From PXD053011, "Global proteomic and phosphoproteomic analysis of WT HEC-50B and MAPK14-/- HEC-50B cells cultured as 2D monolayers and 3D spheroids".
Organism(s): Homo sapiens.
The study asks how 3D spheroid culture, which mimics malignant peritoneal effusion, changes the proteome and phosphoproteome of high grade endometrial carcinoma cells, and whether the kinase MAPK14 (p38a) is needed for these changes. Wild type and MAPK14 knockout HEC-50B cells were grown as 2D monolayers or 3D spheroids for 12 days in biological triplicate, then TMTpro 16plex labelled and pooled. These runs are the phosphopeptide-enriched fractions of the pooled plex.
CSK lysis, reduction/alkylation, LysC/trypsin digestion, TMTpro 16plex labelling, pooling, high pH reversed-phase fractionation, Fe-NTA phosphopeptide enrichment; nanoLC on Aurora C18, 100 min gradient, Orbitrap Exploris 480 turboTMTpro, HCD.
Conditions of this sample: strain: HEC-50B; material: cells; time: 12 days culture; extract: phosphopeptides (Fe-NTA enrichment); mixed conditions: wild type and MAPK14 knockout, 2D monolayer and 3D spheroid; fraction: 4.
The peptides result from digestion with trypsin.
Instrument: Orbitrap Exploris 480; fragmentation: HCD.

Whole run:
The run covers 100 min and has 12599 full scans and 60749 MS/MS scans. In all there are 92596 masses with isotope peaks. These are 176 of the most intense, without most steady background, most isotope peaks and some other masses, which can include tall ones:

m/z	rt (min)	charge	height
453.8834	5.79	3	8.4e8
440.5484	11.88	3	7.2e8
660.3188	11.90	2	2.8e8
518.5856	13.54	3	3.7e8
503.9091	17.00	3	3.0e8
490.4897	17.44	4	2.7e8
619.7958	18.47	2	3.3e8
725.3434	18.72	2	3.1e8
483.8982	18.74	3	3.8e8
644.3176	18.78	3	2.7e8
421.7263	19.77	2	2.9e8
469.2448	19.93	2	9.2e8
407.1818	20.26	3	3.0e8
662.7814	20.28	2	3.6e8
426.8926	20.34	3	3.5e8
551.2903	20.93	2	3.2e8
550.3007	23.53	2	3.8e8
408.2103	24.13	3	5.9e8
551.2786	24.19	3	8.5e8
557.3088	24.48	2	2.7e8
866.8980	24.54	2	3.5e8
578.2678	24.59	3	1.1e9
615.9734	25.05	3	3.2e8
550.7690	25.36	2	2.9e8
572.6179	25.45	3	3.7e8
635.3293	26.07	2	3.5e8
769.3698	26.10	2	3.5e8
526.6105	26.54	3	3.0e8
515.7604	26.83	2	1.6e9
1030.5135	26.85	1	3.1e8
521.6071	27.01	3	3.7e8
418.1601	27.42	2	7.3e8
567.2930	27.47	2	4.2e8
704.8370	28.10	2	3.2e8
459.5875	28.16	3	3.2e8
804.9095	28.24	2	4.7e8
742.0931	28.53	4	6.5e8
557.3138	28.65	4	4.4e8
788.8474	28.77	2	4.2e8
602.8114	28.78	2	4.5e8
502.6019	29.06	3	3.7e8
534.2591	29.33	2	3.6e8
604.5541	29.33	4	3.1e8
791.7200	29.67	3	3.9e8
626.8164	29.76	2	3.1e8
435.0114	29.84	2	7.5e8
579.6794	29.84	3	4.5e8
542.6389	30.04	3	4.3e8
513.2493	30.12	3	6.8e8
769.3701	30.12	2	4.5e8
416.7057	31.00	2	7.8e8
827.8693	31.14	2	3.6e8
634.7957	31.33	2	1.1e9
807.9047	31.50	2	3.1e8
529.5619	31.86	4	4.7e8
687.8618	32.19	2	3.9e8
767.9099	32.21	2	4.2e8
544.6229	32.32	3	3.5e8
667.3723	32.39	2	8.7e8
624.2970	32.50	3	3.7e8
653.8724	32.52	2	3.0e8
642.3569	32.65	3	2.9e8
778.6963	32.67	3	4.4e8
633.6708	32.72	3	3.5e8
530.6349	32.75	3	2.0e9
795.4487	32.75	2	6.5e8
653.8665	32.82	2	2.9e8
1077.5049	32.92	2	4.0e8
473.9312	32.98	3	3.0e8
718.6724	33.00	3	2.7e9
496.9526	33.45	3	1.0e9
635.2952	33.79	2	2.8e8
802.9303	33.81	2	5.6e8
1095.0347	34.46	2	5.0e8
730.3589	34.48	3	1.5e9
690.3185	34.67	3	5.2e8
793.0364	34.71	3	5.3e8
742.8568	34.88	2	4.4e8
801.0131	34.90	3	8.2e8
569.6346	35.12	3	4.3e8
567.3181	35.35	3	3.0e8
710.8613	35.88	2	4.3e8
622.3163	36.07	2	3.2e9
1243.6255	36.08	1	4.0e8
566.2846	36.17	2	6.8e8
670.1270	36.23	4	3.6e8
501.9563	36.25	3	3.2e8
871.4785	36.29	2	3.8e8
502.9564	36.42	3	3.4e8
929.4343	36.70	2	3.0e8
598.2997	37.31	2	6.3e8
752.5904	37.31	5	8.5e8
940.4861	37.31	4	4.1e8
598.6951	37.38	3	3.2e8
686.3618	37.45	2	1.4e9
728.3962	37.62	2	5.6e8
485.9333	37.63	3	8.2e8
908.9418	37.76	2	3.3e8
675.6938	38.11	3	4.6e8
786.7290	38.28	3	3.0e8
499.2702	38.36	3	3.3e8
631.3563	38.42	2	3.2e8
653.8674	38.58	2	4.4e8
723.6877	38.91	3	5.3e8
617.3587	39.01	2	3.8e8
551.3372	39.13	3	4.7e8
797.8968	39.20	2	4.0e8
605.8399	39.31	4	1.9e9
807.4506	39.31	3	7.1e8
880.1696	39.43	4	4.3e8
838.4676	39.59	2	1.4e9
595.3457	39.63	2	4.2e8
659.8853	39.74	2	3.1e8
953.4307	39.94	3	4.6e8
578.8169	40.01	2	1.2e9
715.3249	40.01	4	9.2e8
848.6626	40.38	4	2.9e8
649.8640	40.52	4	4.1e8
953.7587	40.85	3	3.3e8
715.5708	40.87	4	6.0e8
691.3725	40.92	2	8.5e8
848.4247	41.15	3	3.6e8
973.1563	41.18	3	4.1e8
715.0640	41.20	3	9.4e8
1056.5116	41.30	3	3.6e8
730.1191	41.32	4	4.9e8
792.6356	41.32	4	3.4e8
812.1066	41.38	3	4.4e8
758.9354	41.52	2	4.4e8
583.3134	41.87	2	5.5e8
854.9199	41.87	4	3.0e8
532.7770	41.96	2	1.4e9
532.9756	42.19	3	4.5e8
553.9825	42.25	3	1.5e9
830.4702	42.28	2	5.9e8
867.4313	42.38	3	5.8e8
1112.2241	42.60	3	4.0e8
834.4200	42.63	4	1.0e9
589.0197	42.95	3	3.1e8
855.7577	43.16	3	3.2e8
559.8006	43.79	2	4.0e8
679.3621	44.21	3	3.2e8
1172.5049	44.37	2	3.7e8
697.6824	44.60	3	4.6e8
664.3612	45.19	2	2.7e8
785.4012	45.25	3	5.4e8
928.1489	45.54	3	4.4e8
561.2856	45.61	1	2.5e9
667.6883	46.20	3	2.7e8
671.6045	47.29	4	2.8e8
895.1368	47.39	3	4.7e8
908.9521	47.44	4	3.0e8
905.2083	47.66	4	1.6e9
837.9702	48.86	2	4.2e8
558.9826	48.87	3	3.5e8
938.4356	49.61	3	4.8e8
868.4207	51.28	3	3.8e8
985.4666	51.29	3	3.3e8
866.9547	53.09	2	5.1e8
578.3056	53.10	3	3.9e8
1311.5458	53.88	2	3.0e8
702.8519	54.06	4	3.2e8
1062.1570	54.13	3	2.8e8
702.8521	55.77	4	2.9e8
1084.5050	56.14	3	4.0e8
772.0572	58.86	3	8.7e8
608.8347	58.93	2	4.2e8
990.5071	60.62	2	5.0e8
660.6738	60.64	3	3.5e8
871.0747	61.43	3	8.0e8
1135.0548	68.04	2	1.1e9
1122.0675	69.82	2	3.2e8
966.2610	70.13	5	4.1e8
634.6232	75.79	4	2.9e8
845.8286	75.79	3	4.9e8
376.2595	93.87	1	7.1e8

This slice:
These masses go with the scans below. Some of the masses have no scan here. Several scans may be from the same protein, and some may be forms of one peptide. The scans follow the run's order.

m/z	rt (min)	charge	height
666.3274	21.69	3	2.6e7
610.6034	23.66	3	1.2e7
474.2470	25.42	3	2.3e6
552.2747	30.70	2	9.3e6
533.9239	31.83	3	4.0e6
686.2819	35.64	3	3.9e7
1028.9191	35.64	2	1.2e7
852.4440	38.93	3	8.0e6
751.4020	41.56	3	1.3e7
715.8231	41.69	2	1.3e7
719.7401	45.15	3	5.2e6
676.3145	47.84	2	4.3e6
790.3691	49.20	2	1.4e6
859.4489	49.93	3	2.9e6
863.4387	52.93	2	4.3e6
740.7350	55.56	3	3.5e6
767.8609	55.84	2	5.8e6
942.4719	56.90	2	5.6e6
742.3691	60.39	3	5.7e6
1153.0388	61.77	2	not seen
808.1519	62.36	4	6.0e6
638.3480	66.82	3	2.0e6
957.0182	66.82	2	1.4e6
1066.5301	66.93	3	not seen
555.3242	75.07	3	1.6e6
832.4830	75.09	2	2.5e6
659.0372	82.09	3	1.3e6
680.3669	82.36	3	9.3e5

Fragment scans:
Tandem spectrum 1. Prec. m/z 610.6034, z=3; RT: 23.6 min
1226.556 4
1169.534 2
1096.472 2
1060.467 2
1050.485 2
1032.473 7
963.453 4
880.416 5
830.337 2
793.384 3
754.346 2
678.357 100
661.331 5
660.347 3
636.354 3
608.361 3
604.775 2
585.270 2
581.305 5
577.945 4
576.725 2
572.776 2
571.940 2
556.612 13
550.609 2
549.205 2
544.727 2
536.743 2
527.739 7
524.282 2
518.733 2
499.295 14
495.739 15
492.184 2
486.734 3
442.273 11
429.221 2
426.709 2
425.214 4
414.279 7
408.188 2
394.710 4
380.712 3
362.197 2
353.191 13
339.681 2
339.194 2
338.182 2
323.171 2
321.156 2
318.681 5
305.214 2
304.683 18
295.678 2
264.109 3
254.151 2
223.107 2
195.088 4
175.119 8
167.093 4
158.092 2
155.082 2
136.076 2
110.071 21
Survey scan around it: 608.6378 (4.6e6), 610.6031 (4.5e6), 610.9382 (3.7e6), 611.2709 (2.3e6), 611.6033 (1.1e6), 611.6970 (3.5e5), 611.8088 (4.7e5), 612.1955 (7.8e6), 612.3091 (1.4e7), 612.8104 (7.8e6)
Peak identities:
* 175.119 = y1
* 338.182 = y2
* 425.214 = y3
* 524.282 = y4
* 581.305 = y5
* 678.357 = y6
* 339.681 = y6++
* 793.384 = y7
* 880.416 = y8
* 442.273 = b1
* 499.295 = b2
* 636.354 = b3
* 318.681 = b3++
* 576.725 = b7++
* 158.092 = y1-NH3
* 321.156 = y2-NH3
* 408.188 = y3-NH3
* 660.347 = y6-H2O
* 661.331 = y6-NH3
* 963.453 = y9-CH4SO
* 1096.472 = y10-H3PO4
* 353.191 = b4-H3PO4++
* 426.709 = b5-H3PO4++
* 527.739 = b7-H3PO4++
* 604.775 = b9-H3PO4++
* 414.279 = a1
* 608.361 = a3
* 577.945 = parent-H3PO4+++
* 155.082 = int. PG
* 167.093 = int. GH-CO
* 195.088 = int. GH
* 254.151 = int. PGV
* 110.071 = immonium H
* 136.076 = immonium Y
* 305.214 = cleaved tag
Top hit: [+304.2071]-HGHS[+79.9663]M[+15.9949]SDPGVSYR - 99%

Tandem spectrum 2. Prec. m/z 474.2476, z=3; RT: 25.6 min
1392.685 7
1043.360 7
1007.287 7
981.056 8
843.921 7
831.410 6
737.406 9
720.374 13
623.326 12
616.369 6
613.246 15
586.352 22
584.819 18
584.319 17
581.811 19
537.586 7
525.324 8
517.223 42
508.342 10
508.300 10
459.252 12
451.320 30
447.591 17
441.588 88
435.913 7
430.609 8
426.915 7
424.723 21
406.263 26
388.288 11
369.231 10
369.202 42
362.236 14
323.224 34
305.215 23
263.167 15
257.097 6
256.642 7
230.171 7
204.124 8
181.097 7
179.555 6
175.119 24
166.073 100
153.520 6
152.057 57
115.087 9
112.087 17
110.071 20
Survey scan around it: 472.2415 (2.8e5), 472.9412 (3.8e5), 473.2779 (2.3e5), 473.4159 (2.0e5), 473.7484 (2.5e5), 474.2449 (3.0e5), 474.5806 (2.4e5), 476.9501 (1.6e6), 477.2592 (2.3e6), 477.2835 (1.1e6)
Peak identities:
* 175.119 = y1
* 525.324 = y4
* 263.167 = y4++
* 737.406 = y6
* 406.263 = b1
* 508.300 = y4-NH3
* 623.326 = y5-NH3
* 720.374 = y6-NH3
* 459.252 = y8-H3PO4++
* 586.352 = b3-H3PO4
* 441.588 = parent-H3PO4+++
* 112.087 = immonium R-NH3
* 305.215 = cleaved tag
Top hit: [+304.2071]-TPT[+79.9663]PDRPPR - 99%

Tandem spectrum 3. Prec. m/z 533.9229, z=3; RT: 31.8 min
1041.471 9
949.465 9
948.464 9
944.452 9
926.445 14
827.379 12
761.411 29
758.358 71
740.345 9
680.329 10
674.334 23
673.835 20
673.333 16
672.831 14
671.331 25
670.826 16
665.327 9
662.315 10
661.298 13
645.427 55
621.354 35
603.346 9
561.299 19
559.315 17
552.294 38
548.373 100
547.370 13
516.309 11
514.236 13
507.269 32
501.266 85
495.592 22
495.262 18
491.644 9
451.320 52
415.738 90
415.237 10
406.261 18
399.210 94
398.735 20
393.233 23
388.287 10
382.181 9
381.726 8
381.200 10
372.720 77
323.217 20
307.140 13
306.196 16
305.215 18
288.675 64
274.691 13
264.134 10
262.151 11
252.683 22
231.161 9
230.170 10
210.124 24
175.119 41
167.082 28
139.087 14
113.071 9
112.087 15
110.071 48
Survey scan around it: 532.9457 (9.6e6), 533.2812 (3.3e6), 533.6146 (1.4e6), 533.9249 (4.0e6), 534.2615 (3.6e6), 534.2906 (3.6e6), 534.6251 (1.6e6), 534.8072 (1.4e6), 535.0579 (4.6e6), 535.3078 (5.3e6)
Peak identities:
* 175.119 = y1
* 262.151 = y2
* 399.210 = y3
* 514.236 = y4
* 758.358 = y6
* 231.161 = b1++
* 288.675 = b2++
* 381.200 = y3-H2O
* 382.181 = y3-NH3
* 740.345 = y6-H2O
* 827.379 = y7-H3PO4
* 926.445 = y8-H3PO4
* 1041.471 = y9-H3PO4
* 559.315 = b2-NH3
* 372.720 = b4-H3PO4++
* 552.294 = b7-H3PO4++
* 501.266 = parent-H3PO4+++
* 110.071 = immonium H
* 112.087 = immonium R-NH3
* 305.215 = cleaved tag
Top hit: [+304.2071]-RDVS[+79.9663]PFDHSR - 99%

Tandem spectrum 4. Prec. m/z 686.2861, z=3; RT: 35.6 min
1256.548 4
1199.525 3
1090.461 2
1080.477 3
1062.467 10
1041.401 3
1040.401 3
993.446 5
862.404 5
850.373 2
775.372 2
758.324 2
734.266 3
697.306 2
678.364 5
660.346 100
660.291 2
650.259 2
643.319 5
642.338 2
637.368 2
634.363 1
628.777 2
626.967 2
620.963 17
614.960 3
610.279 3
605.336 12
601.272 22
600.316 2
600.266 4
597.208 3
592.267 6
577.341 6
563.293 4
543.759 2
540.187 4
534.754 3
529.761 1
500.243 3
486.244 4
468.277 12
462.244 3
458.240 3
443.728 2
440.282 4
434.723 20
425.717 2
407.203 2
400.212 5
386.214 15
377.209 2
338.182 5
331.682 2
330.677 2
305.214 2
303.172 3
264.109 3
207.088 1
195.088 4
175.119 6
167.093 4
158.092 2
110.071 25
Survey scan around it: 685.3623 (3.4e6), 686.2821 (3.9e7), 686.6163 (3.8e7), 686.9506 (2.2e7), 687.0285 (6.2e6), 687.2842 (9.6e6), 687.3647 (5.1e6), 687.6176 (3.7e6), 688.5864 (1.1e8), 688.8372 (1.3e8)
Peak identities:
* 175.119 = y1
* 338.182 = y2
* 758.324 = y6
* 468.277 = b1
* 605.336 = b2
* 303.172 = b2++
* 331.682 = b3++
* 400.212 = b4++
* 650.259 = b8++
* 158.092 = y1-NH3
* 407.203 = y3-H3PO4
* 563.293 = y5-H3PO4
* 660.346 = y6-H3PO4
* 330.677 = y6-H3PO4++
* 775.372 = y7-H3PO4
* 862.404 = y8-H3PO4
* 993.446 = y9-H3PO4
* 434.723 = b5-H3PO4++
* 500.243 = b6-H3PO4++
* 543.759 = b7-H3PO4++
* 601.272 = b8-H3PO4++
* 440.282 = a1
* 577.341 = a2
* 634.363 = a3
* 167.093 = int. HG-CO
* 195.088 = int. HG
* 110.071 = immonium H
* 305.214 = cleaved tag
Top hit: [+304.2071]-YHGHS[+79.9663]MSDPGVS[+79.9663]YR - 90%

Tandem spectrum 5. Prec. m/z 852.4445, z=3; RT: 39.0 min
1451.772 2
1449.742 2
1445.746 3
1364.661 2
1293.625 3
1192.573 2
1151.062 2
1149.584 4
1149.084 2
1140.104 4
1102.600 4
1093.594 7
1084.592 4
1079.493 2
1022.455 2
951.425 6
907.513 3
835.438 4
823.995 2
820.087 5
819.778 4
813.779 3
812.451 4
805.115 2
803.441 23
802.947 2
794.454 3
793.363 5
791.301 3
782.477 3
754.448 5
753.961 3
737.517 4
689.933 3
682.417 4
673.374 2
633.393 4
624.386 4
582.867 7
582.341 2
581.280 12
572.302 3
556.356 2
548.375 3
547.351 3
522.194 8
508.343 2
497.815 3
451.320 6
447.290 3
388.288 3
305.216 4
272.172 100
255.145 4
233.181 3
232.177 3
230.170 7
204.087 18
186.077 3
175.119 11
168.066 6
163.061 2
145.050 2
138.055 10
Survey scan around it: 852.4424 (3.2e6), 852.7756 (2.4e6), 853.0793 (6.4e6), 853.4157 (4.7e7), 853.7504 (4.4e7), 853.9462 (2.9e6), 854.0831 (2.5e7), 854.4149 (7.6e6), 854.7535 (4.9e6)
Peak identities:
* 175.119 = y1
* 272.172 = y2
* 581.280 = y5
* 793.363 = y7
* 951.425 = y9
* 1079.493 = y10
* 1192.573 = y11
* 1293.625 = y12
* 1364.661 = y13
* 737.517 = b1
* 802.947 = b9++
* 255.145 = y2-NH3
* 447.290 = b3-H3PO4++
* 497.815 = b4-H3PO4++
* 547.351 = b5-H3PO4++
* 582.867 = b6-H3PO4++
* 633.393 = b7-H3PO4++
* 673.374 = b7-H2O++
* 689.933 = b8-H3PO4++
* 753.961 = b9-H3PO4++
* 782.477 = b10-H3PO4++
* 1093.594 = b16-H3PO4++
* 819.778 = parent-H3PO4+++
* 522.194 = int. PDHGD
* 305.216 = cleaved tag
Top hit: [+304.2071]-K[+304.2071]SS[+79.9663]TVATLQGTPDHGDPR - 55% or [+304.2071]-K[+304.2071]S[+79.9663]STVATLQGTPDHGDPR - 40%
The site of the modification is ambiguous.

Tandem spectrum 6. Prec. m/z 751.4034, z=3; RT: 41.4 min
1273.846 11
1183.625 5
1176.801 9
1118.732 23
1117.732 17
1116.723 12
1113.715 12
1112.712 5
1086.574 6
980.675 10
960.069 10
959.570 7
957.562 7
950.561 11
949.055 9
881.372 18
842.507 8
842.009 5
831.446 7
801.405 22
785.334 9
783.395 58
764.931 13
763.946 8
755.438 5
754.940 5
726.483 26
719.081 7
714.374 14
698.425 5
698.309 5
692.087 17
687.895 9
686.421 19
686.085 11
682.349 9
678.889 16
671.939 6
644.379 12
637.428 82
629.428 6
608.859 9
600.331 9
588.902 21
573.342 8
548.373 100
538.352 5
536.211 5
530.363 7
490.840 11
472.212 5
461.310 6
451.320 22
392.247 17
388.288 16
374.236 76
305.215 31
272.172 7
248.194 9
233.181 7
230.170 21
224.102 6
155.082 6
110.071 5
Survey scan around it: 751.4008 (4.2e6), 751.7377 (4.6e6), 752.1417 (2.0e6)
Peak identities:
* 451.320 = y1
* 548.373 = y2
* 980.675 = y3
* 490.840 = y3++
* 1176.801 = y5
* 588.902 = y5++
* 1273.846 = y6
* 637.428 = y6++
* 472.212 = b1
* 698.309 = b3
* 530.363 = y2-H2O
* 671.939 = y7-H3PO4++
* 842.009 = y10-H3PO4++
* 600.331 = b3-H3PO4
* 714.374 = b4-H3PO4
* 881.372 = b5-H3PO4
* 629.428 = int. PVK[+304.2071]
* 726.483 = int. PPVK[+304.2071]
* 305.215 = cleaved tag
* 842.507 = y10-H3PO4++ isotope
Top hit: [+304.2071]-S[+79.9663]PENS[+79.9663]PPVK[+304.2071]PK[+304.2071] - 99%

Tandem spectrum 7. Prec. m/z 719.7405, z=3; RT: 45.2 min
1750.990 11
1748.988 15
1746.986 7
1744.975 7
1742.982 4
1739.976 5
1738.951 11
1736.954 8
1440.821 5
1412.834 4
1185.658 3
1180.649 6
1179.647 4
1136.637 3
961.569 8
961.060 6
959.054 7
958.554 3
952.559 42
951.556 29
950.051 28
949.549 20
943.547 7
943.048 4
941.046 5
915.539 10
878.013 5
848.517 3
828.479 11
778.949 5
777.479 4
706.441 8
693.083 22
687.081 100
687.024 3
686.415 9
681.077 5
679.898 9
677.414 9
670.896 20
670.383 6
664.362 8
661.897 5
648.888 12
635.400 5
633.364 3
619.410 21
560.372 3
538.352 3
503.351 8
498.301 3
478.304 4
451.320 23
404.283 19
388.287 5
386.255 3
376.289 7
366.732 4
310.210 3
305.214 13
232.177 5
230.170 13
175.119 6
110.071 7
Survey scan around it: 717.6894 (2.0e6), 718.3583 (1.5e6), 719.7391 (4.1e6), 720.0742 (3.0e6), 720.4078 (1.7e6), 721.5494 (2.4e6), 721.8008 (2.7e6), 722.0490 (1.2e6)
Peak identities:
* 451.320 = y1
* 619.410 = y3
* 310.210 = y3++
* 706.441 = y4
* 777.479 = y5
* 848.517 = y6
* 404.283 = b1
* 503.351 = b2
* 560.372 = b3
* 778.949 = y14-H3PO4++
* 828.479 = y15-H3PO4++
* 686.415 = b5-H3PO4
* 478.304 = b7-H3PO4++
* 1440.821 = b13-H3PO4
* 376.289 = a1
* 687.081 = parent-H3PO4+++
* 305.214 = cleaved tag
Top hit: [+304.2071]-VVGGS[+79.9663]LRGAQAASPAK[+304.2071] - 99%

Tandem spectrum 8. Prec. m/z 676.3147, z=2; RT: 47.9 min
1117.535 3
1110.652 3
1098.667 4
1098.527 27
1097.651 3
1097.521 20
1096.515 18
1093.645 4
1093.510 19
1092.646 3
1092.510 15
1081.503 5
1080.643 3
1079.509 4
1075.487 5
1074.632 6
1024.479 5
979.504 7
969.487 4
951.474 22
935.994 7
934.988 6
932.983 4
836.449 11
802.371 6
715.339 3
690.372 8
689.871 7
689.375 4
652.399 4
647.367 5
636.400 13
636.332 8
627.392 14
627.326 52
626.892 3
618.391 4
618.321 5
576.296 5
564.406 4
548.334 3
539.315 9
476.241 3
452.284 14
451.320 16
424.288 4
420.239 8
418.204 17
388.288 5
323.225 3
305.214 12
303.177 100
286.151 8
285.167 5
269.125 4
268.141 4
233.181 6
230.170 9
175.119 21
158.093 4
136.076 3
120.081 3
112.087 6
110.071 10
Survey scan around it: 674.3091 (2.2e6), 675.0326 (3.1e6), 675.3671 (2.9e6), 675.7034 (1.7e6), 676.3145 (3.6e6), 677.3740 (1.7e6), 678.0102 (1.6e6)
Peak identities:
* 175.119 = y1
* 303.177 = y2
* 418.204 = y3
* 452.284 = b1
* 539.315 = b2
* 652.399 = b3
* 158.093 = y1-NH3
* 285.167 = y2-H2O
* 286.151 = y2-NH3
* 715.339 = y6-H3PO4
* 802.371 = y7-H3PO4
* 836.449 = b5-H3PO4
* 951.474 = b6-H3PO4
* 424.288 = a1
* 627.326 = parent-H3PO4++
* 112.087 = immonium R-NH3
* 120.081 = immonium F
* 305.214 = cleaved tag
Top hit: [+304.2071]-FSLS[+79.9663]DDQR - 99%

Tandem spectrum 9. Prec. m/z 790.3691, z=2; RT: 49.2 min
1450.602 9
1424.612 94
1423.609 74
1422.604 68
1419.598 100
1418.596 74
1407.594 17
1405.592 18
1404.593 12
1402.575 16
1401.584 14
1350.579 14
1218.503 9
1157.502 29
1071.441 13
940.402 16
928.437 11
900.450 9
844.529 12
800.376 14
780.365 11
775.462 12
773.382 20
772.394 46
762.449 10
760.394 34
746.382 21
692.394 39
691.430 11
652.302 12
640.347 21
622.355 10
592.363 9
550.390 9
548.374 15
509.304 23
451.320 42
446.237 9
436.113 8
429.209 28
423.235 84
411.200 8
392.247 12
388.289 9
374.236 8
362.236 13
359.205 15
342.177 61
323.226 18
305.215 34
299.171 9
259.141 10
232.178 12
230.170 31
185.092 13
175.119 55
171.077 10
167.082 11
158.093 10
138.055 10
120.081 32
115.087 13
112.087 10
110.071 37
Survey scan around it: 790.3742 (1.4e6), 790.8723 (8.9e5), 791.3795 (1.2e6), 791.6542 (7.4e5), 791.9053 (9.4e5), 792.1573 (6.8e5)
Peak identities:
* 175.119 = y1
* 423.235 = y3
* 652.302 = y6
* 780.365 = y7
* 940.402 = y8
* 1071.441 = y9
* 1218.503 = y10
* 362.236 = b1
* 509.304 = b2
* 640.347 = b3
* 800.376 = b4
* 928.437 = b5
* 1157.502 = b8
* 158.093 = y1-NH3
* 259.141 = y2-NH3
* 112.087 = immonium R-NH3
* 120.081 = immonium F
* 305.215 = cleaved tag
Top hit: [+304.2071]-GFMC[+57.0215]QGGDFTR - 99%

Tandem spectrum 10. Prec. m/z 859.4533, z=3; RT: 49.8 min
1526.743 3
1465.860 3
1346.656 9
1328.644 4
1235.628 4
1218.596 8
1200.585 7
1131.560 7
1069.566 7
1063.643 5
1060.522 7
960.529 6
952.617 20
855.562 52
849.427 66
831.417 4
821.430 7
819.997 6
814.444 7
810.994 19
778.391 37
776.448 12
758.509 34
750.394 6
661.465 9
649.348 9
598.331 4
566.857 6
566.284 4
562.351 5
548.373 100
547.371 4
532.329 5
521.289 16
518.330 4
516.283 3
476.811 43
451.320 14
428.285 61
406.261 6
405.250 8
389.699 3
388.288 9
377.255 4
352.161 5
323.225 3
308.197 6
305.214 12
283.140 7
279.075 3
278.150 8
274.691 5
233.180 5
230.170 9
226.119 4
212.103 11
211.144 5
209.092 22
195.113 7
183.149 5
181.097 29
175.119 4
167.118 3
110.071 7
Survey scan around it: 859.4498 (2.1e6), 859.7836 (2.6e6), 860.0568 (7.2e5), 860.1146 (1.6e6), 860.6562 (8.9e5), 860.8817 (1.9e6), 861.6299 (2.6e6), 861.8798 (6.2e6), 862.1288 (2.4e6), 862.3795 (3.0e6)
Peak identities:
* 451.320 = y1
* 548.373 = y2
* 274.691 = y2++
* 758.509 = y4
* 855.562 = y5
* 428.285 = y5++
* 952.617 = y6
* 476.811 = y6++
* 406.261 = b1
* 521.289 = b2
* 649.348 = b3
* 778.391 = b4
* 849.427 = b5
* 1060.522 = b7
* 1131.560 = b8
* 1218.596 = b9
* 1346.656 = b10
* 518.330 = y7-H3PO4++
* 566.857 = y8-H3PO4++
* 750.394 = y11-NH3++
* 831.417 = b5-H2O
* 1200.585 = b9-H2O
* 1328.644 = b10-H2O
* 1526.743 = b12-H3PO4
* 821.430 = a5
* 167.118 = int. PP-CO
* 183.149 = int. PL-CO
* 195.113 = int. PP
* 211.144 = int. PL
* 212.103 = int. PN
* 226.119 = int. QP
* 279.075 = int. PT[+79.9663]
* 283.140 = int. APN
* 308.197 = int. PPL
* 405.250 = int. PPPL
* 305.214 = cleaved tag
Top hit: [+304.2071]-TDQEAPNASQPT[+79.9663]PPPLPK[+304.2071] - 90%

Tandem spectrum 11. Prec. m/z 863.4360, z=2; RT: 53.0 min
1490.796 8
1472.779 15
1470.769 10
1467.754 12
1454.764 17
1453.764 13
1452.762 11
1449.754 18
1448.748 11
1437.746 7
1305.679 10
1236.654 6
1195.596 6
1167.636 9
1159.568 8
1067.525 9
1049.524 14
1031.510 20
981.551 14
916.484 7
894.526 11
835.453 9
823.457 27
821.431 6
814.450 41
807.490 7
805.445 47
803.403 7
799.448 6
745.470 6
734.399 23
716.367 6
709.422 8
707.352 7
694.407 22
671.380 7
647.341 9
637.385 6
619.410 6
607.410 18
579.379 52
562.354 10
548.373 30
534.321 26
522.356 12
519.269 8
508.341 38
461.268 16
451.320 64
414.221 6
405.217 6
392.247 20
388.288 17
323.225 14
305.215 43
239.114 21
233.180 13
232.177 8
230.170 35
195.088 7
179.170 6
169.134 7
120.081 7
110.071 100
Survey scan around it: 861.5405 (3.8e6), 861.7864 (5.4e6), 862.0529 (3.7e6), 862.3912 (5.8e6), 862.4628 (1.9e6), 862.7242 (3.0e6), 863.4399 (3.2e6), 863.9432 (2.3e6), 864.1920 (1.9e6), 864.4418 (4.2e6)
Peak identities:
* 451.320 = y1
* 579.379 = y2
* 694.407 = y3
* 807.490 = y4
* 894.526 = y5
* 981.551 = y6
* 1167.636 = y7
* 392.247 = b1
* 562.354 = y2-NH3
* 1236.654 = y8-H3PO4
* 461.268 = b2-H3PO4
* 1049.524 = b7-H3PO4
* 814.450 = parent-H3PO4++
* 305.215 = cleaved tag
Top hit: [+304.2071]-SS[+79.9663]WSSLDQK[+304.2071] - 99%

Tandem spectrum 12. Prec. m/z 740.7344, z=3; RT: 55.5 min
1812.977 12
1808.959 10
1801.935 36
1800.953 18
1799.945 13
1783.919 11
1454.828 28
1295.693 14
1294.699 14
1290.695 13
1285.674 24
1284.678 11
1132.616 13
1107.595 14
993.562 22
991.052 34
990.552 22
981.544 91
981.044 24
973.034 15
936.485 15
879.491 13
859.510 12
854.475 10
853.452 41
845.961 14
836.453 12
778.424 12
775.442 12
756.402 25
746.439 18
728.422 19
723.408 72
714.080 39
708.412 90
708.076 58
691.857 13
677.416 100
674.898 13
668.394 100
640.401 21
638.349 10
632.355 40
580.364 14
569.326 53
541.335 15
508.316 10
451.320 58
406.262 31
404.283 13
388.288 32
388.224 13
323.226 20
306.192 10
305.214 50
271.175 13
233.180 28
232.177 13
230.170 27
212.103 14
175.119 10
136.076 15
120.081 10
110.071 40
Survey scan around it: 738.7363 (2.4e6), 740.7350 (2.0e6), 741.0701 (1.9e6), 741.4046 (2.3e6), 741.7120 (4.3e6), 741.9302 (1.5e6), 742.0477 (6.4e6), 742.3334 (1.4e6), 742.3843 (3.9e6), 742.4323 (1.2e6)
Peak identities:
* 451.320 = y1
* 580.364 = y2
* 677.416 = y3
* 406.262 = b1
* 569.326 = b2
* 668.394 = b3
* 879.491 = b5
* 1107.595 = b7
* 632.355 = b8++
* 746.439 = y4-H3PO4
* 508.316 = y6-H3PO4++
* 1454.828 = y10-H3PO4
* 723.408 = b10-H3PO4++
* 836.453 = b12-H3PO4++
* 541.335 = a2
* 640.401 = a3
* 708.076 = parent-H3PO4+++
* 212.103 = int. PN
* 136.076 = immonium Y
* 305.214 = cleaved tag
* 708.412 = parent-H3PO4+++ isotope
Top hit: [+304.2071]-TYVPNIDRIS[+79.9663]PEK[+304.2071] - 99%

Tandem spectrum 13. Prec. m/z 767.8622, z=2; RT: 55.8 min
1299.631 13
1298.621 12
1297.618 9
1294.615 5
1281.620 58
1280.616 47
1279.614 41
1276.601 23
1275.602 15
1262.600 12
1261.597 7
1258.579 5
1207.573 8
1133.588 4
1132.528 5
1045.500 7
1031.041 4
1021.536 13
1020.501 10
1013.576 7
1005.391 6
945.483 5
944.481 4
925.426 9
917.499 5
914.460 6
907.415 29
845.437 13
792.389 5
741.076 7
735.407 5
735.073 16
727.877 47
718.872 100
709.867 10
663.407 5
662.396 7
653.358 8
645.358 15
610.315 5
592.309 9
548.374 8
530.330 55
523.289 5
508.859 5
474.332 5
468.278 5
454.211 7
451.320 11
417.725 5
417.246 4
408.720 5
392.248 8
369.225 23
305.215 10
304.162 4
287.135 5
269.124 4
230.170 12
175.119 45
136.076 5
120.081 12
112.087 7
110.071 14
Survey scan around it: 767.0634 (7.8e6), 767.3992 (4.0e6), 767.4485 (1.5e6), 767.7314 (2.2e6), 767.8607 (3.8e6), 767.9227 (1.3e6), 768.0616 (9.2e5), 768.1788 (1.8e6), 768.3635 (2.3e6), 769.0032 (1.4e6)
Peak identities:
* 175.119 = y1
* 304.162 = y2
* 417.246 = y3
* 530.330 = y4
* 645.358 = y5
* 845.437 = y7
* 392.248 = b1
* 523.289 = b2
* 1005.391 = b6
* 287.135 = y2-NH3
* 914.460 = y8-H3PO4
* 1045.500 = y9-H3PO4
* 592.309 = b3-H3PO4
* 792.389 = b5-H3PO4
* 907.415 = b6-H3PO4
* 1020.501 = b7-H3PO4
* 1133.588 = b8-H3PO4
* 718.872 = parent-H3PO4++
* 112.087 = immonium R-NH3
* 305.215 = cleaved tag
Top hit: [+304.2071]-SMS[+79.9663]AEDLLER - 99%

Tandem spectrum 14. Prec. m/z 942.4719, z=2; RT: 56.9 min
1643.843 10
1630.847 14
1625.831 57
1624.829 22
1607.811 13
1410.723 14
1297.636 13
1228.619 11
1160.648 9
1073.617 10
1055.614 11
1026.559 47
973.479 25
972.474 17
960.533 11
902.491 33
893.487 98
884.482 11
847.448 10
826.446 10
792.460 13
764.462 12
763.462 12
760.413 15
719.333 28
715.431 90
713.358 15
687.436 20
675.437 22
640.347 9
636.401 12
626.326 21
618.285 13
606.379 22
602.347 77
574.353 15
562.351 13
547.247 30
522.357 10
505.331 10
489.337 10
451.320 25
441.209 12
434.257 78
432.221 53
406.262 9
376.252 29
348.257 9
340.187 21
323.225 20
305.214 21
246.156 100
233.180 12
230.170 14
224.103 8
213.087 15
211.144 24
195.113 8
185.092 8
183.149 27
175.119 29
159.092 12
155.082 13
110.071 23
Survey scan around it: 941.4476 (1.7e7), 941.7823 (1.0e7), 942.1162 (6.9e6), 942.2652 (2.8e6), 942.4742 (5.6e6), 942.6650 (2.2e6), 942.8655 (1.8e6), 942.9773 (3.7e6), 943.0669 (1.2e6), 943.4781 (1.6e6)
Peak identities:
* 175.119 = y1
* 246.156 = y2
* 626.326 = y6
* 713.358 = y7
* 826.446 = y8
* 1026.559 = y10
* 1228.619 = y12
* 376.252 = b1
* 489.337 = b2
* 441.209 = y4-NH3
* 1297.636 = y13-H3PO4
* 1410.723 = y14-H3PO4
* 760.413 = b5-H3PO4
* 847.448 = b6-H3PO4
* 960.533 = b7-H3PO4
* 1073.617 = b8-H3PO4
* 1160.648 = b9-H3PO4
* 348.257 = a1
* 893.487 = parent-H3PO4++
* 305.214 = cleaved tag
Top hit: [+304.2071]-ALS[+79.9663]SDSILSPAPDAR - 95%

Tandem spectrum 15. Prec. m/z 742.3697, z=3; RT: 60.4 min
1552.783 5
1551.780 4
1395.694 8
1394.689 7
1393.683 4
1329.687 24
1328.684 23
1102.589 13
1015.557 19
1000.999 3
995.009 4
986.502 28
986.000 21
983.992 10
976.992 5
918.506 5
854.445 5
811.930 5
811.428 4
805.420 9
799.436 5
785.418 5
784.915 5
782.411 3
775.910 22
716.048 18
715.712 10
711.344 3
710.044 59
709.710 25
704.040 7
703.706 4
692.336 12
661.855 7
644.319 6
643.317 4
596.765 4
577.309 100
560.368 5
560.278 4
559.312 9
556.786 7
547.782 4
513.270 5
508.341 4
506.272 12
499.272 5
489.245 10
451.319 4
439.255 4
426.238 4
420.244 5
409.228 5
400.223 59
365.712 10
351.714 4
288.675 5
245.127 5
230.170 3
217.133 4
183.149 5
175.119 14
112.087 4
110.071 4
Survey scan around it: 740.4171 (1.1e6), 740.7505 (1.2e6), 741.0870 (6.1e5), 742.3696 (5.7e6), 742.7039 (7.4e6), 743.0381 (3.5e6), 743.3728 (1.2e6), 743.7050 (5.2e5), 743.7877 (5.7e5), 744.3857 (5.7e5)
Peak identities:
* 175.119 = y1
* 506.272 = y4
* 577.309 = y5
* 692.336 = y6
* 805.420 = y7
* 918.506 = y8
* 1015.557 = y9
* 1102.589 = y10
* 1328.684 = y12
* 420.244 = b1
* 288.675 = b2++
* 365.712 = b4++
* 245.127 = y2-NH3
* 489.245 = y4-NH3
* 560.278 = y5-NH3
* 499.272 = y9-H2O++
* 1551.780 = y15-H3PO4
* 854.445 = y16-H3PO4++
* 559.312 = b2-NH3
* 799.436 = b5-H3PO4
* 400.223 = b5-H3PO4++
* 513.270 = b7-H3PO4++
* 556.786 = b8-H3PO4++
* 596.765 = b8-H2O++
* 661.855 = b10-H3PO4++
* 775.910 = b12-H3PO4++
* 811.428 = b13-H3PO4++
* 709.710 = parent-H3PO4+++
* 439.255 = int. PLLD
* 112.087 = immonium R-NH3
* 710.044 = parent-H3PO4+++ isotope
* 811.930 = b13-H3PO4++ isotope
* 1329.687 = y12 isotope
* 1552.783 = y15-H3PO4 isotope
Top hit: [+304.2071]-DRPGS[+79.9663]PESPLLDAPFSR - 99%

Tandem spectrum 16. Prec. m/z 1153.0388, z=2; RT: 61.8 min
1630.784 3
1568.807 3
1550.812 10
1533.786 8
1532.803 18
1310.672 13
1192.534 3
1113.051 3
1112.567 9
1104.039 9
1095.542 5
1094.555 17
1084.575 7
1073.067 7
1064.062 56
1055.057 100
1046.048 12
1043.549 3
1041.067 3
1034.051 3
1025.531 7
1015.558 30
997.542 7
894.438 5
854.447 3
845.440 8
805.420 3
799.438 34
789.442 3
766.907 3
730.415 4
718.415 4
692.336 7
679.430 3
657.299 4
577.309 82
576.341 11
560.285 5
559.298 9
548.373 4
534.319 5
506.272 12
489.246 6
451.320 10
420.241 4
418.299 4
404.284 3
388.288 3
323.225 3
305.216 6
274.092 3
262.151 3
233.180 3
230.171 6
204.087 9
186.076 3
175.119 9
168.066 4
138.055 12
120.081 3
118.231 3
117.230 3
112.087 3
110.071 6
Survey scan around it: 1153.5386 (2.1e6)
Against scan 15, the neutral mass is about 79.98 Da heavier. Recurring here: that scan's b1, y1, y4, y5, y6, y7 and y9.
Peak identities:
* 175.119 = y1
* 262.151 = y2
* 506.272 = y4
* 577.309 = y5
* 692.336 = y6
* 805.420 = y7
* 1015.558 = y9
* 420.241 = b1
* 576.341 = b2
* 730.415 = b4
* 489.246 = y4-NH3
* 559.298 = y5-H2O
* 560.285 = y5-NH3
* 997.542 = y9-H2O
* 1084.575 = y10-H3PO4
* 1310.672 = y12-H3PO4
* 799.438 = b5-H3PO4
* 1025.531 = b7-H3PO4
* 1192.534 = b8-H3PO4
* 1630.784 = b12-H3PO4
* 1104.039 = parent-H3PO4++
* 112.087 = immonium R-NH3
* 120.081 = immonium F
* 305.216 = cleaved tag
Top hit: [+304.2071]-DRPGS[+79.9663]PES[+79.9663]PLLDAPFSR - 99%

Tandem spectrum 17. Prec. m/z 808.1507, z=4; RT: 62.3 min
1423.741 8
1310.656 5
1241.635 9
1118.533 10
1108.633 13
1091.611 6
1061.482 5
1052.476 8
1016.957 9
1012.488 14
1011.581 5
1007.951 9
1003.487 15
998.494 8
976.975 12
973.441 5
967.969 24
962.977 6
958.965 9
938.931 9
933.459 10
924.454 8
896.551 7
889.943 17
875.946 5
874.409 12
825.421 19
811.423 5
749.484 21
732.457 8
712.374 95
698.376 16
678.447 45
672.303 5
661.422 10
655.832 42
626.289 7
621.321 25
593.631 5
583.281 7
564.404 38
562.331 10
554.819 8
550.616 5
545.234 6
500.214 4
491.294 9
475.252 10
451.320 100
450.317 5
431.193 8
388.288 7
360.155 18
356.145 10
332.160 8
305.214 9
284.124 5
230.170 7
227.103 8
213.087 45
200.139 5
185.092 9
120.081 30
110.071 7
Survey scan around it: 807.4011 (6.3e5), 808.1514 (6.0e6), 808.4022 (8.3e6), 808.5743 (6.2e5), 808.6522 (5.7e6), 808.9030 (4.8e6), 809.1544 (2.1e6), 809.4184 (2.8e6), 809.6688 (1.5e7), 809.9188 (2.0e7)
Peak identities:
* 451.320 = y1
* 564.404 = y2
* 678.447 = y3
* 749.484 = y4
* 896.551 = y5
* 1011.581 = y6
* 1108.633 = y7
* 554.819 = y7++
* 491.294 = b1
* 562.331 = b2
* 1241.635 = b8
* 621.321 = b8++
* 874.409 = b12++
* 583.281 = b12+++
* 938.931 = b13++
* 626.289 = b13+++
* 1061.482 = b16++
* 661.422 = y3-NH3
* 732.457 = y4-NH3
* 1091.611 = y7-NH3
* 1310.656 = b9-H3PO4
* 655.832 = b9-H3PO4++
* 1423.741 = b10-H3PO4
* 712.374 = b10-H3PO4++
* 825.421 = b12-H3PO4++
* 889.943 = b13-H3PO4++
* 933.459 = b14-H3PO4++
* 973.441 = b14-H2O++
* 976.975 = b15-H3PO4++
* 1016.957 = b15-H2O++
* 1012.488 = b16-H3PO4++
* 1118.533 = b18-H3PO4++
* 185.092 = int. PD-CO
* 213.087 = int. PD
* 227.103 = int. PE
* 284.124 = int. APD
* 356.145 = int. PEE
* 360.155 = int. PDF
* 431.193 = int. APDF
* 545.234 = int. PDFAN
* 110.071 = immonium H
* 120.081 = immonium F
* 305.214 = cleaved tag
Top hit: [+304.2071]-WAHAAREDS[+79.9663]LPEESSAPDFANLK[+304.2071] - 99%

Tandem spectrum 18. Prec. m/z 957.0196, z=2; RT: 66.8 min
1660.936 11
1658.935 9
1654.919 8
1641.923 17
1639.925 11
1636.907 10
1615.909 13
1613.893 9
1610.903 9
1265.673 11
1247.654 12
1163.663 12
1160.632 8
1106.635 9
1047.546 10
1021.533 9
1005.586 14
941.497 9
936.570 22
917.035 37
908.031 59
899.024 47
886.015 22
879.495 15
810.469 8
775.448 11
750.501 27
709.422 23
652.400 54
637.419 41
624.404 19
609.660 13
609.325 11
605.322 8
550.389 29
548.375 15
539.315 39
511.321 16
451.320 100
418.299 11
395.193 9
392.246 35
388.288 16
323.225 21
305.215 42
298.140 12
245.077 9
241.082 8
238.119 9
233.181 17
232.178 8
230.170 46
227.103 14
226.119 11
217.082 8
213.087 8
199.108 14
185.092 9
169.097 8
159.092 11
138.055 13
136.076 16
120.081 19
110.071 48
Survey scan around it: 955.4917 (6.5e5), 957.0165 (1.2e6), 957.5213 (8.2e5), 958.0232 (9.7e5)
Peak identities:
* 451.320 = y1
* 550.389 = y2
* 637.419 = y3
* 750.501 = y4
* 936.570 = y6
* 392.246 = b1
* 539.315 = b2
* 652.400 = b3
* 709.422 = b4
* 810.469 = b5
* 1005.586 = y7-H3PO4
* 1106.635 = y8-H3PO4
* 1163.663 = y9-H3PO4
* 879.495 = b6-H3PO4
* 1265.673 = b10-H3PO4
* 511.321 = a2
* 624.404 = a3
* 908.031 = parent-H3PO4++
* 120.081 = immonium F
* 305.215 = cleaved tag
Top hit: [+304.2071]-SFLGTS[+79.9663]GELSVK[+304.2071] - 99%

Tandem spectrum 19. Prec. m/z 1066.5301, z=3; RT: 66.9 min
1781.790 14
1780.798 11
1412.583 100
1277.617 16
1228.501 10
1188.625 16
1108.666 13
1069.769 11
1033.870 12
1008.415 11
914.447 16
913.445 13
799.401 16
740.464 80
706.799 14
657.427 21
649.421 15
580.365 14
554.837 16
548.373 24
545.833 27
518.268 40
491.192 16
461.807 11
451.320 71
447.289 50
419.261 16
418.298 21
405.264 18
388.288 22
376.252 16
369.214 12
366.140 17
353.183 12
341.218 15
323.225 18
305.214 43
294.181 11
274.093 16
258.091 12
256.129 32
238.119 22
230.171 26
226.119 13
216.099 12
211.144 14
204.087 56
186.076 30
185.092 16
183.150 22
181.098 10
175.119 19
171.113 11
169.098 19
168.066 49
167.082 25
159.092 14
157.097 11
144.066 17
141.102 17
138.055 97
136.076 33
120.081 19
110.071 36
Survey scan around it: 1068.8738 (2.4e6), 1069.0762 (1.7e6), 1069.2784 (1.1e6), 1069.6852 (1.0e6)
Peak identities:
* 175.119 = y1
* 518.268 = y5
* 1008.415 = y9
* 1228.501 = y11
* 1412.583 = y13
* 706.799 = y13++
* 1780.798 = y17
* 376.252 = b1
* 447.289 = b2
* 657.427 = b4
* 740.464 = b5-H3PO4
* 1108.666 = b9-H3PO4
* 1188.625 = b9-H2O
* 238.119 = int. GTP-H2O
* 256.129 = int. GTP
* 369.214 = int. PIGT
* 136.076 = immonium Y
* 305.214 = cleaved tag
* 1781.790 = y17 isotope
Top hit: [+304.2071]-AAPLT[+79.9663]PIGTPLPSAIPSGYC[+57.0215]SQDGQTGR with an M+1 precursor - 90%

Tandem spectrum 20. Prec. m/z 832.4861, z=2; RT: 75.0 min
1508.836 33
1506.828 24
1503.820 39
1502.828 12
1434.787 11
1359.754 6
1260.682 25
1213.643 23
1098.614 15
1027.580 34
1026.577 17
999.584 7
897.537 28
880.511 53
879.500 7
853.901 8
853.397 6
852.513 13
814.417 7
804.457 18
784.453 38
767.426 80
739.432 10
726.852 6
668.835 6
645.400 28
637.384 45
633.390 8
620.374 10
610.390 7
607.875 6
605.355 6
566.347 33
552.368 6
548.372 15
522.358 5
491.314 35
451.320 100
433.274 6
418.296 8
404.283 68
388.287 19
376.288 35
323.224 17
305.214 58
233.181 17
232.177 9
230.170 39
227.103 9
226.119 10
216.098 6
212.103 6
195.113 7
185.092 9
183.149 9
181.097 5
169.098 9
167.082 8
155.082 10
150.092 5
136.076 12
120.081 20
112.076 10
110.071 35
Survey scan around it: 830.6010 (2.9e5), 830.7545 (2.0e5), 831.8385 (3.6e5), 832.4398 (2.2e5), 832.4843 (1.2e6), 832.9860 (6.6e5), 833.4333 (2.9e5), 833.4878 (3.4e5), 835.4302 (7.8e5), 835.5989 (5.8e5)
Peak identities:
* 451.320 = y1
* 566.347 = y2
* 637.384 = y3
* 784.453 = y4
* 897.537 = y5
* 1026.577 = y6
* 1260.682 = y8
* 404.283 = b1
* 491.314 = b2
* 767.426 = b4
* 880.511 = b5
* 1027.580 = b6
* 1098.614 = b7
* 1213.643 = b8
* 620.374 = b3-H2O
* 376.288 = a1
* 610.390 = a3
* 739.432 = a4
* 852.513 = a5
* 999.584 = a6
* 120.081 = immonium F
* 305.214 = cleaved tag
Top hit: [+304.2071]-VSFELFADK[+304.2071] - 90%

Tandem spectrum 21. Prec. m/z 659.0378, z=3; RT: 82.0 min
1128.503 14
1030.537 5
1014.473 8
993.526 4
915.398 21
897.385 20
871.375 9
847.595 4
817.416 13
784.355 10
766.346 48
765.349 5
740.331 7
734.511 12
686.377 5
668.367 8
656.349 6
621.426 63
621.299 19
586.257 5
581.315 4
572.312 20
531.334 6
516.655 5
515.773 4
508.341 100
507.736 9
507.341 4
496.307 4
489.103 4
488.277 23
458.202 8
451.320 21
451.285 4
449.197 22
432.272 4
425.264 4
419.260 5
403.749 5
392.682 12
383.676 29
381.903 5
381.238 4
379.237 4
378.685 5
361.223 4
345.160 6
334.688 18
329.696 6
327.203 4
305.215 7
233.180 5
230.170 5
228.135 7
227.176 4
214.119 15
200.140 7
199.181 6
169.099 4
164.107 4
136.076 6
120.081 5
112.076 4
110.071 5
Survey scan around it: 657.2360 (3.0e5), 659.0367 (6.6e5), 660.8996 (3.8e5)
Peak identities:
* 451.320 = y1
* 508.341 = y2
* 621.426 = y3
* 734.511 = y4
* 847.595 = y5
* 419.260 = b1
* 586.257 = b2
* 784.355 = b4
* 915.398 = b5
* 1014.473 = b6
* 1128.503 = b7
* 488.277 = b2-H3PO4
* 686.377 = b4-H3PO4
* 766.346 = b4-H2O
* 817.416 = b5-H3PO4
* 897.385 = b5-H2O
* 1030.537 = b7-H3PO4
* 199.181 = int. LL-CO
* 200.140 = int. NL-CO
* 214.119 = int. VN
* 227.176 = int. LL
* 228.135 = int. NL
* 327.203 = int. VNL
* 345.160 = int. MVN
* 656.349 = int. PTMVNL
* 305.215 = cleaved tag
Top hit: [+304.2071]-NS[+79.9663]PTMVNLLLGK[+304.2071] - 99%

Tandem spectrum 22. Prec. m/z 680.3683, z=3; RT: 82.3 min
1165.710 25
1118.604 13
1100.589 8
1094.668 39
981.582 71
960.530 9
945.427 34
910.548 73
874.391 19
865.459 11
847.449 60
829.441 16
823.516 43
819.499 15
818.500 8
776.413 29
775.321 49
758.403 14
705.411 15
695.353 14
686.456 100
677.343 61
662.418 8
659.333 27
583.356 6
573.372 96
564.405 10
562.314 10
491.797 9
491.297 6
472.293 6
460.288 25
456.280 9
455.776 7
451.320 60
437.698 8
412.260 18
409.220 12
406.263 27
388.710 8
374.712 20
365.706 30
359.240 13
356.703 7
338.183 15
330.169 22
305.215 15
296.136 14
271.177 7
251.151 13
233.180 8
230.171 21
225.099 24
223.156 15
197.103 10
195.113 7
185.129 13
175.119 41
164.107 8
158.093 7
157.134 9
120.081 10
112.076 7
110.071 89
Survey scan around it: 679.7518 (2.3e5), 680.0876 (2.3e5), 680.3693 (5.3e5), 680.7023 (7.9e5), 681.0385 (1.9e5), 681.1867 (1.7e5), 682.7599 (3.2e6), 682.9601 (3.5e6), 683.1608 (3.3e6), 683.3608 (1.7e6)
Peak identities:
* 175.119 = y1
* 359.240 = y3
* 460.288 = y4
* 573.372 = y5
* 686.456 = y6
* 823.516 = y7
* 412.260 = y7++
* 910.548 = y8
* 455.776 = y8++
* 981.582 = y9
* 491.297 = y9++
* 1094.668 = y10
* 1165.710 = y11
* 583.356 = y11++
* 406.263 = b1
* 775.321 = b4
* 874.391 = b5
* 945.427 = b6
* 158.093 = y1-NH3
* 271.177 = y2-NH3
* 562.314 = b3-H3PO4
* 677.343 = b4-H3PO4
* 776.413 = b5-H3PO4
* 847.449 = b6-H3PO4
* 960.530 = b7-H3PO4
* 1118.604 = b9-H3PO4
* 157.134 = int. AL-CO
* 185.129 = int. AL
* 197.103 = int. SH-CO
* 223.156 = int. HI-CO
* 225.099 = int. SH
* 251.151 = int. HI
* 296.136 = int. ASH
* 338.183 = int. SHI
* 409.220 = int. LASH
* 110.071 = immonium H
* 305.215 = cleaved tag
Top hit: [+304.2071]-TS[+79.9663]SDVALASHILTALR - 55% or [+304.2071]-TSS[+79.9663]DVALASHILTALR - 40%
The site of the modification is ambiguous.

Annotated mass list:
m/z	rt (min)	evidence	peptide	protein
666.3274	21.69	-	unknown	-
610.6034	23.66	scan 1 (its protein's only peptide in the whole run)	[+304.2071]-HGHS[+79.9663]M[+15.9949]SDPGVSYR	PDHA1 (or a close relative) (rests on one peptide)
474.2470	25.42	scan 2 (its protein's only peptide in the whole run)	[+304.2071]-TPT[+79.9663]PDRPPR	DDIT4 (rests on one peptide)
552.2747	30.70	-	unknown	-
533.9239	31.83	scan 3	[+304.2071]-RDVS[+79.9663]PFDHSR	PTPN1
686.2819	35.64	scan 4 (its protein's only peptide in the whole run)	[+304.2071]-YHGHS[+79.9663]MSDPGVS[+79.9663]YR	PDHA1 (or a close relative) (rests on one peptide)
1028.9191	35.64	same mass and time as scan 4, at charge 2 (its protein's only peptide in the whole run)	[+304.2071]-YHGHS[+79.9663]MSDPGVS[+79.9663]YR	PDHA1 (or a close relative) (rests on one peptide)
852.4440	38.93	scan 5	[+304.2071]-K[+304.2071]SS[+79.9663]TVATLQGTPDHGDPR (site uncertain)	MISP
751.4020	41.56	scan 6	[+304.2071]-S[+79.9663]PENS[+79.9663]PPVK[+304.2071]PK[+304.2071]	SHROOM3
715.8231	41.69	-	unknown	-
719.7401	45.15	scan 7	[+304.2071]-VVGGS[+79.9663]LRGAQAASPAK[+304.2071]	PTPN1
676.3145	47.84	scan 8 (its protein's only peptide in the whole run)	[+304.2071]-FSLS[+79.9663]DDQR	ANKRD11 (rests on one peptide)
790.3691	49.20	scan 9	[+304.2071]-GFMC[+57.0215]QGGDFTR	PPIA (or a close relative)
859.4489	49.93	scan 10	[+304.2071]-TDQEAPNASQPT[+79.9663]PPPLPK[+304.2071]	PEAK1
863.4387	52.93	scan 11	[+304.2071]-SS[+79.9663]WSSLDQK[+304.2071]	SHROOM3
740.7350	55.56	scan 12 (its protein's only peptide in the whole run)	[+304.2071]-TYVPNIDRIS[+79.9663]PEK[+304.2071]	MTUS1 (rests on one peptide)
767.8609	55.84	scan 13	[+304.2071]-SMS[+79.9663]AEDLLER	SHROOM3
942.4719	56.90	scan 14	[+304.2071]-ALS[+79.9663]SDSILSPAPDAR	MISP
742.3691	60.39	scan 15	[+304.2071]-DRPGS[+79.9663]PESPLLDAPFSR	SHROOM3
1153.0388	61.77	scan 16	[+304.2071]-DRPGS[+79.9663]PES[+79.9663]PLLDAPFSR	SHROOM3
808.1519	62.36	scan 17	[+304.2071]-WAHAAREDS[+79.9663]LPEESSAPDFANLK[+304.2071]	SHROOM3
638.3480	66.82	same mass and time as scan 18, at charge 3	[+304.2071]-SFLGTS[+79.9663]GELSVK[+304.2071]	PEAK1
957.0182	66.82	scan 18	[+304.2071]-SFLGTS[+79.9663]GELSVK[+304.2071]	PEAK1
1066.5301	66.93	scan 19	[+304.2071]-AAPLT[+79.9663]PIGTPLPSAIPSGYC[+57.0215]SQDGQTGR with an M+1 precursor	SHROOM3
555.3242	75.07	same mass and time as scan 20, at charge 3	[+304.2071]-VSFELFADK[+304.2071]	PPIA
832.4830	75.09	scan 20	[+304.2071]-VSFELFADK[+304.2071]	PPIA
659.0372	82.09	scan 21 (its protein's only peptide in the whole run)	[+304.2071]-NS[+79.9663]PTMVNLLLGK[+304.2071]	ANKRD11 (rests on one peptide)
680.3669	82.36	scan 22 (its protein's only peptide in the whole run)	[+304.2071]-TS[+79.9663]SDVALASHILTALR (site uncertain)	DFFA (rests on one peptide)

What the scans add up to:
- Scans 1 and 4: 2 peptides of Pyruvate dehydrogenase E1 component subunit alpha, somatic form, mitochondrial (PDHA1, P08559). These scans cover residues 289-302 of its 390 residues. Each could also come from a close relative.
- Scans 3 and 7: 2 peptides of Tyrosine-protein phosphatase non-receptor type 1 (PTPN1, P18031). These scans cover residues 47-56 and 374-389 of its 435 residues.
- Scans 5 and 14: 2 peptides of Mitotic interactor and substrate of PLK1 (MISP, Q8IVT2). These scans cover residues 154-171 and 392-406 of its 679 residues.
- Scans 6, 11, 13, 15, 16, 17 and 19: 6 peptides of Protein Shroom3 (SHROOM3, Q8TF72). These scans cover residues 402-410, 439-449, 906-922, 1219-1228, 1348-1375 and 1433-1455 of its 1996 residues.
- Scans 8 and 21: 2 peptides of Ankyrin repeat domain-containing protein 11 (ANKRD11, Q6UB99). These scans cover residues 275-286 and 831-838 of its 2663 residues.
- Scans 9 and 20: 2 peptides of Peptidyl-prolyl cis-trans isomerase A (PPIA, P62937). These scans cover residues 20-28 and 59-69 of its 165 residues. 1 of the peptides could also come from a close relative.
- Scans 10 and 18: 2 peptides of Inactive tyrosine-protein kinase PEAK1 (PEAK1, Q9H792). These scans cover residues 643-654 and 1140-1157 of its 1746 residues.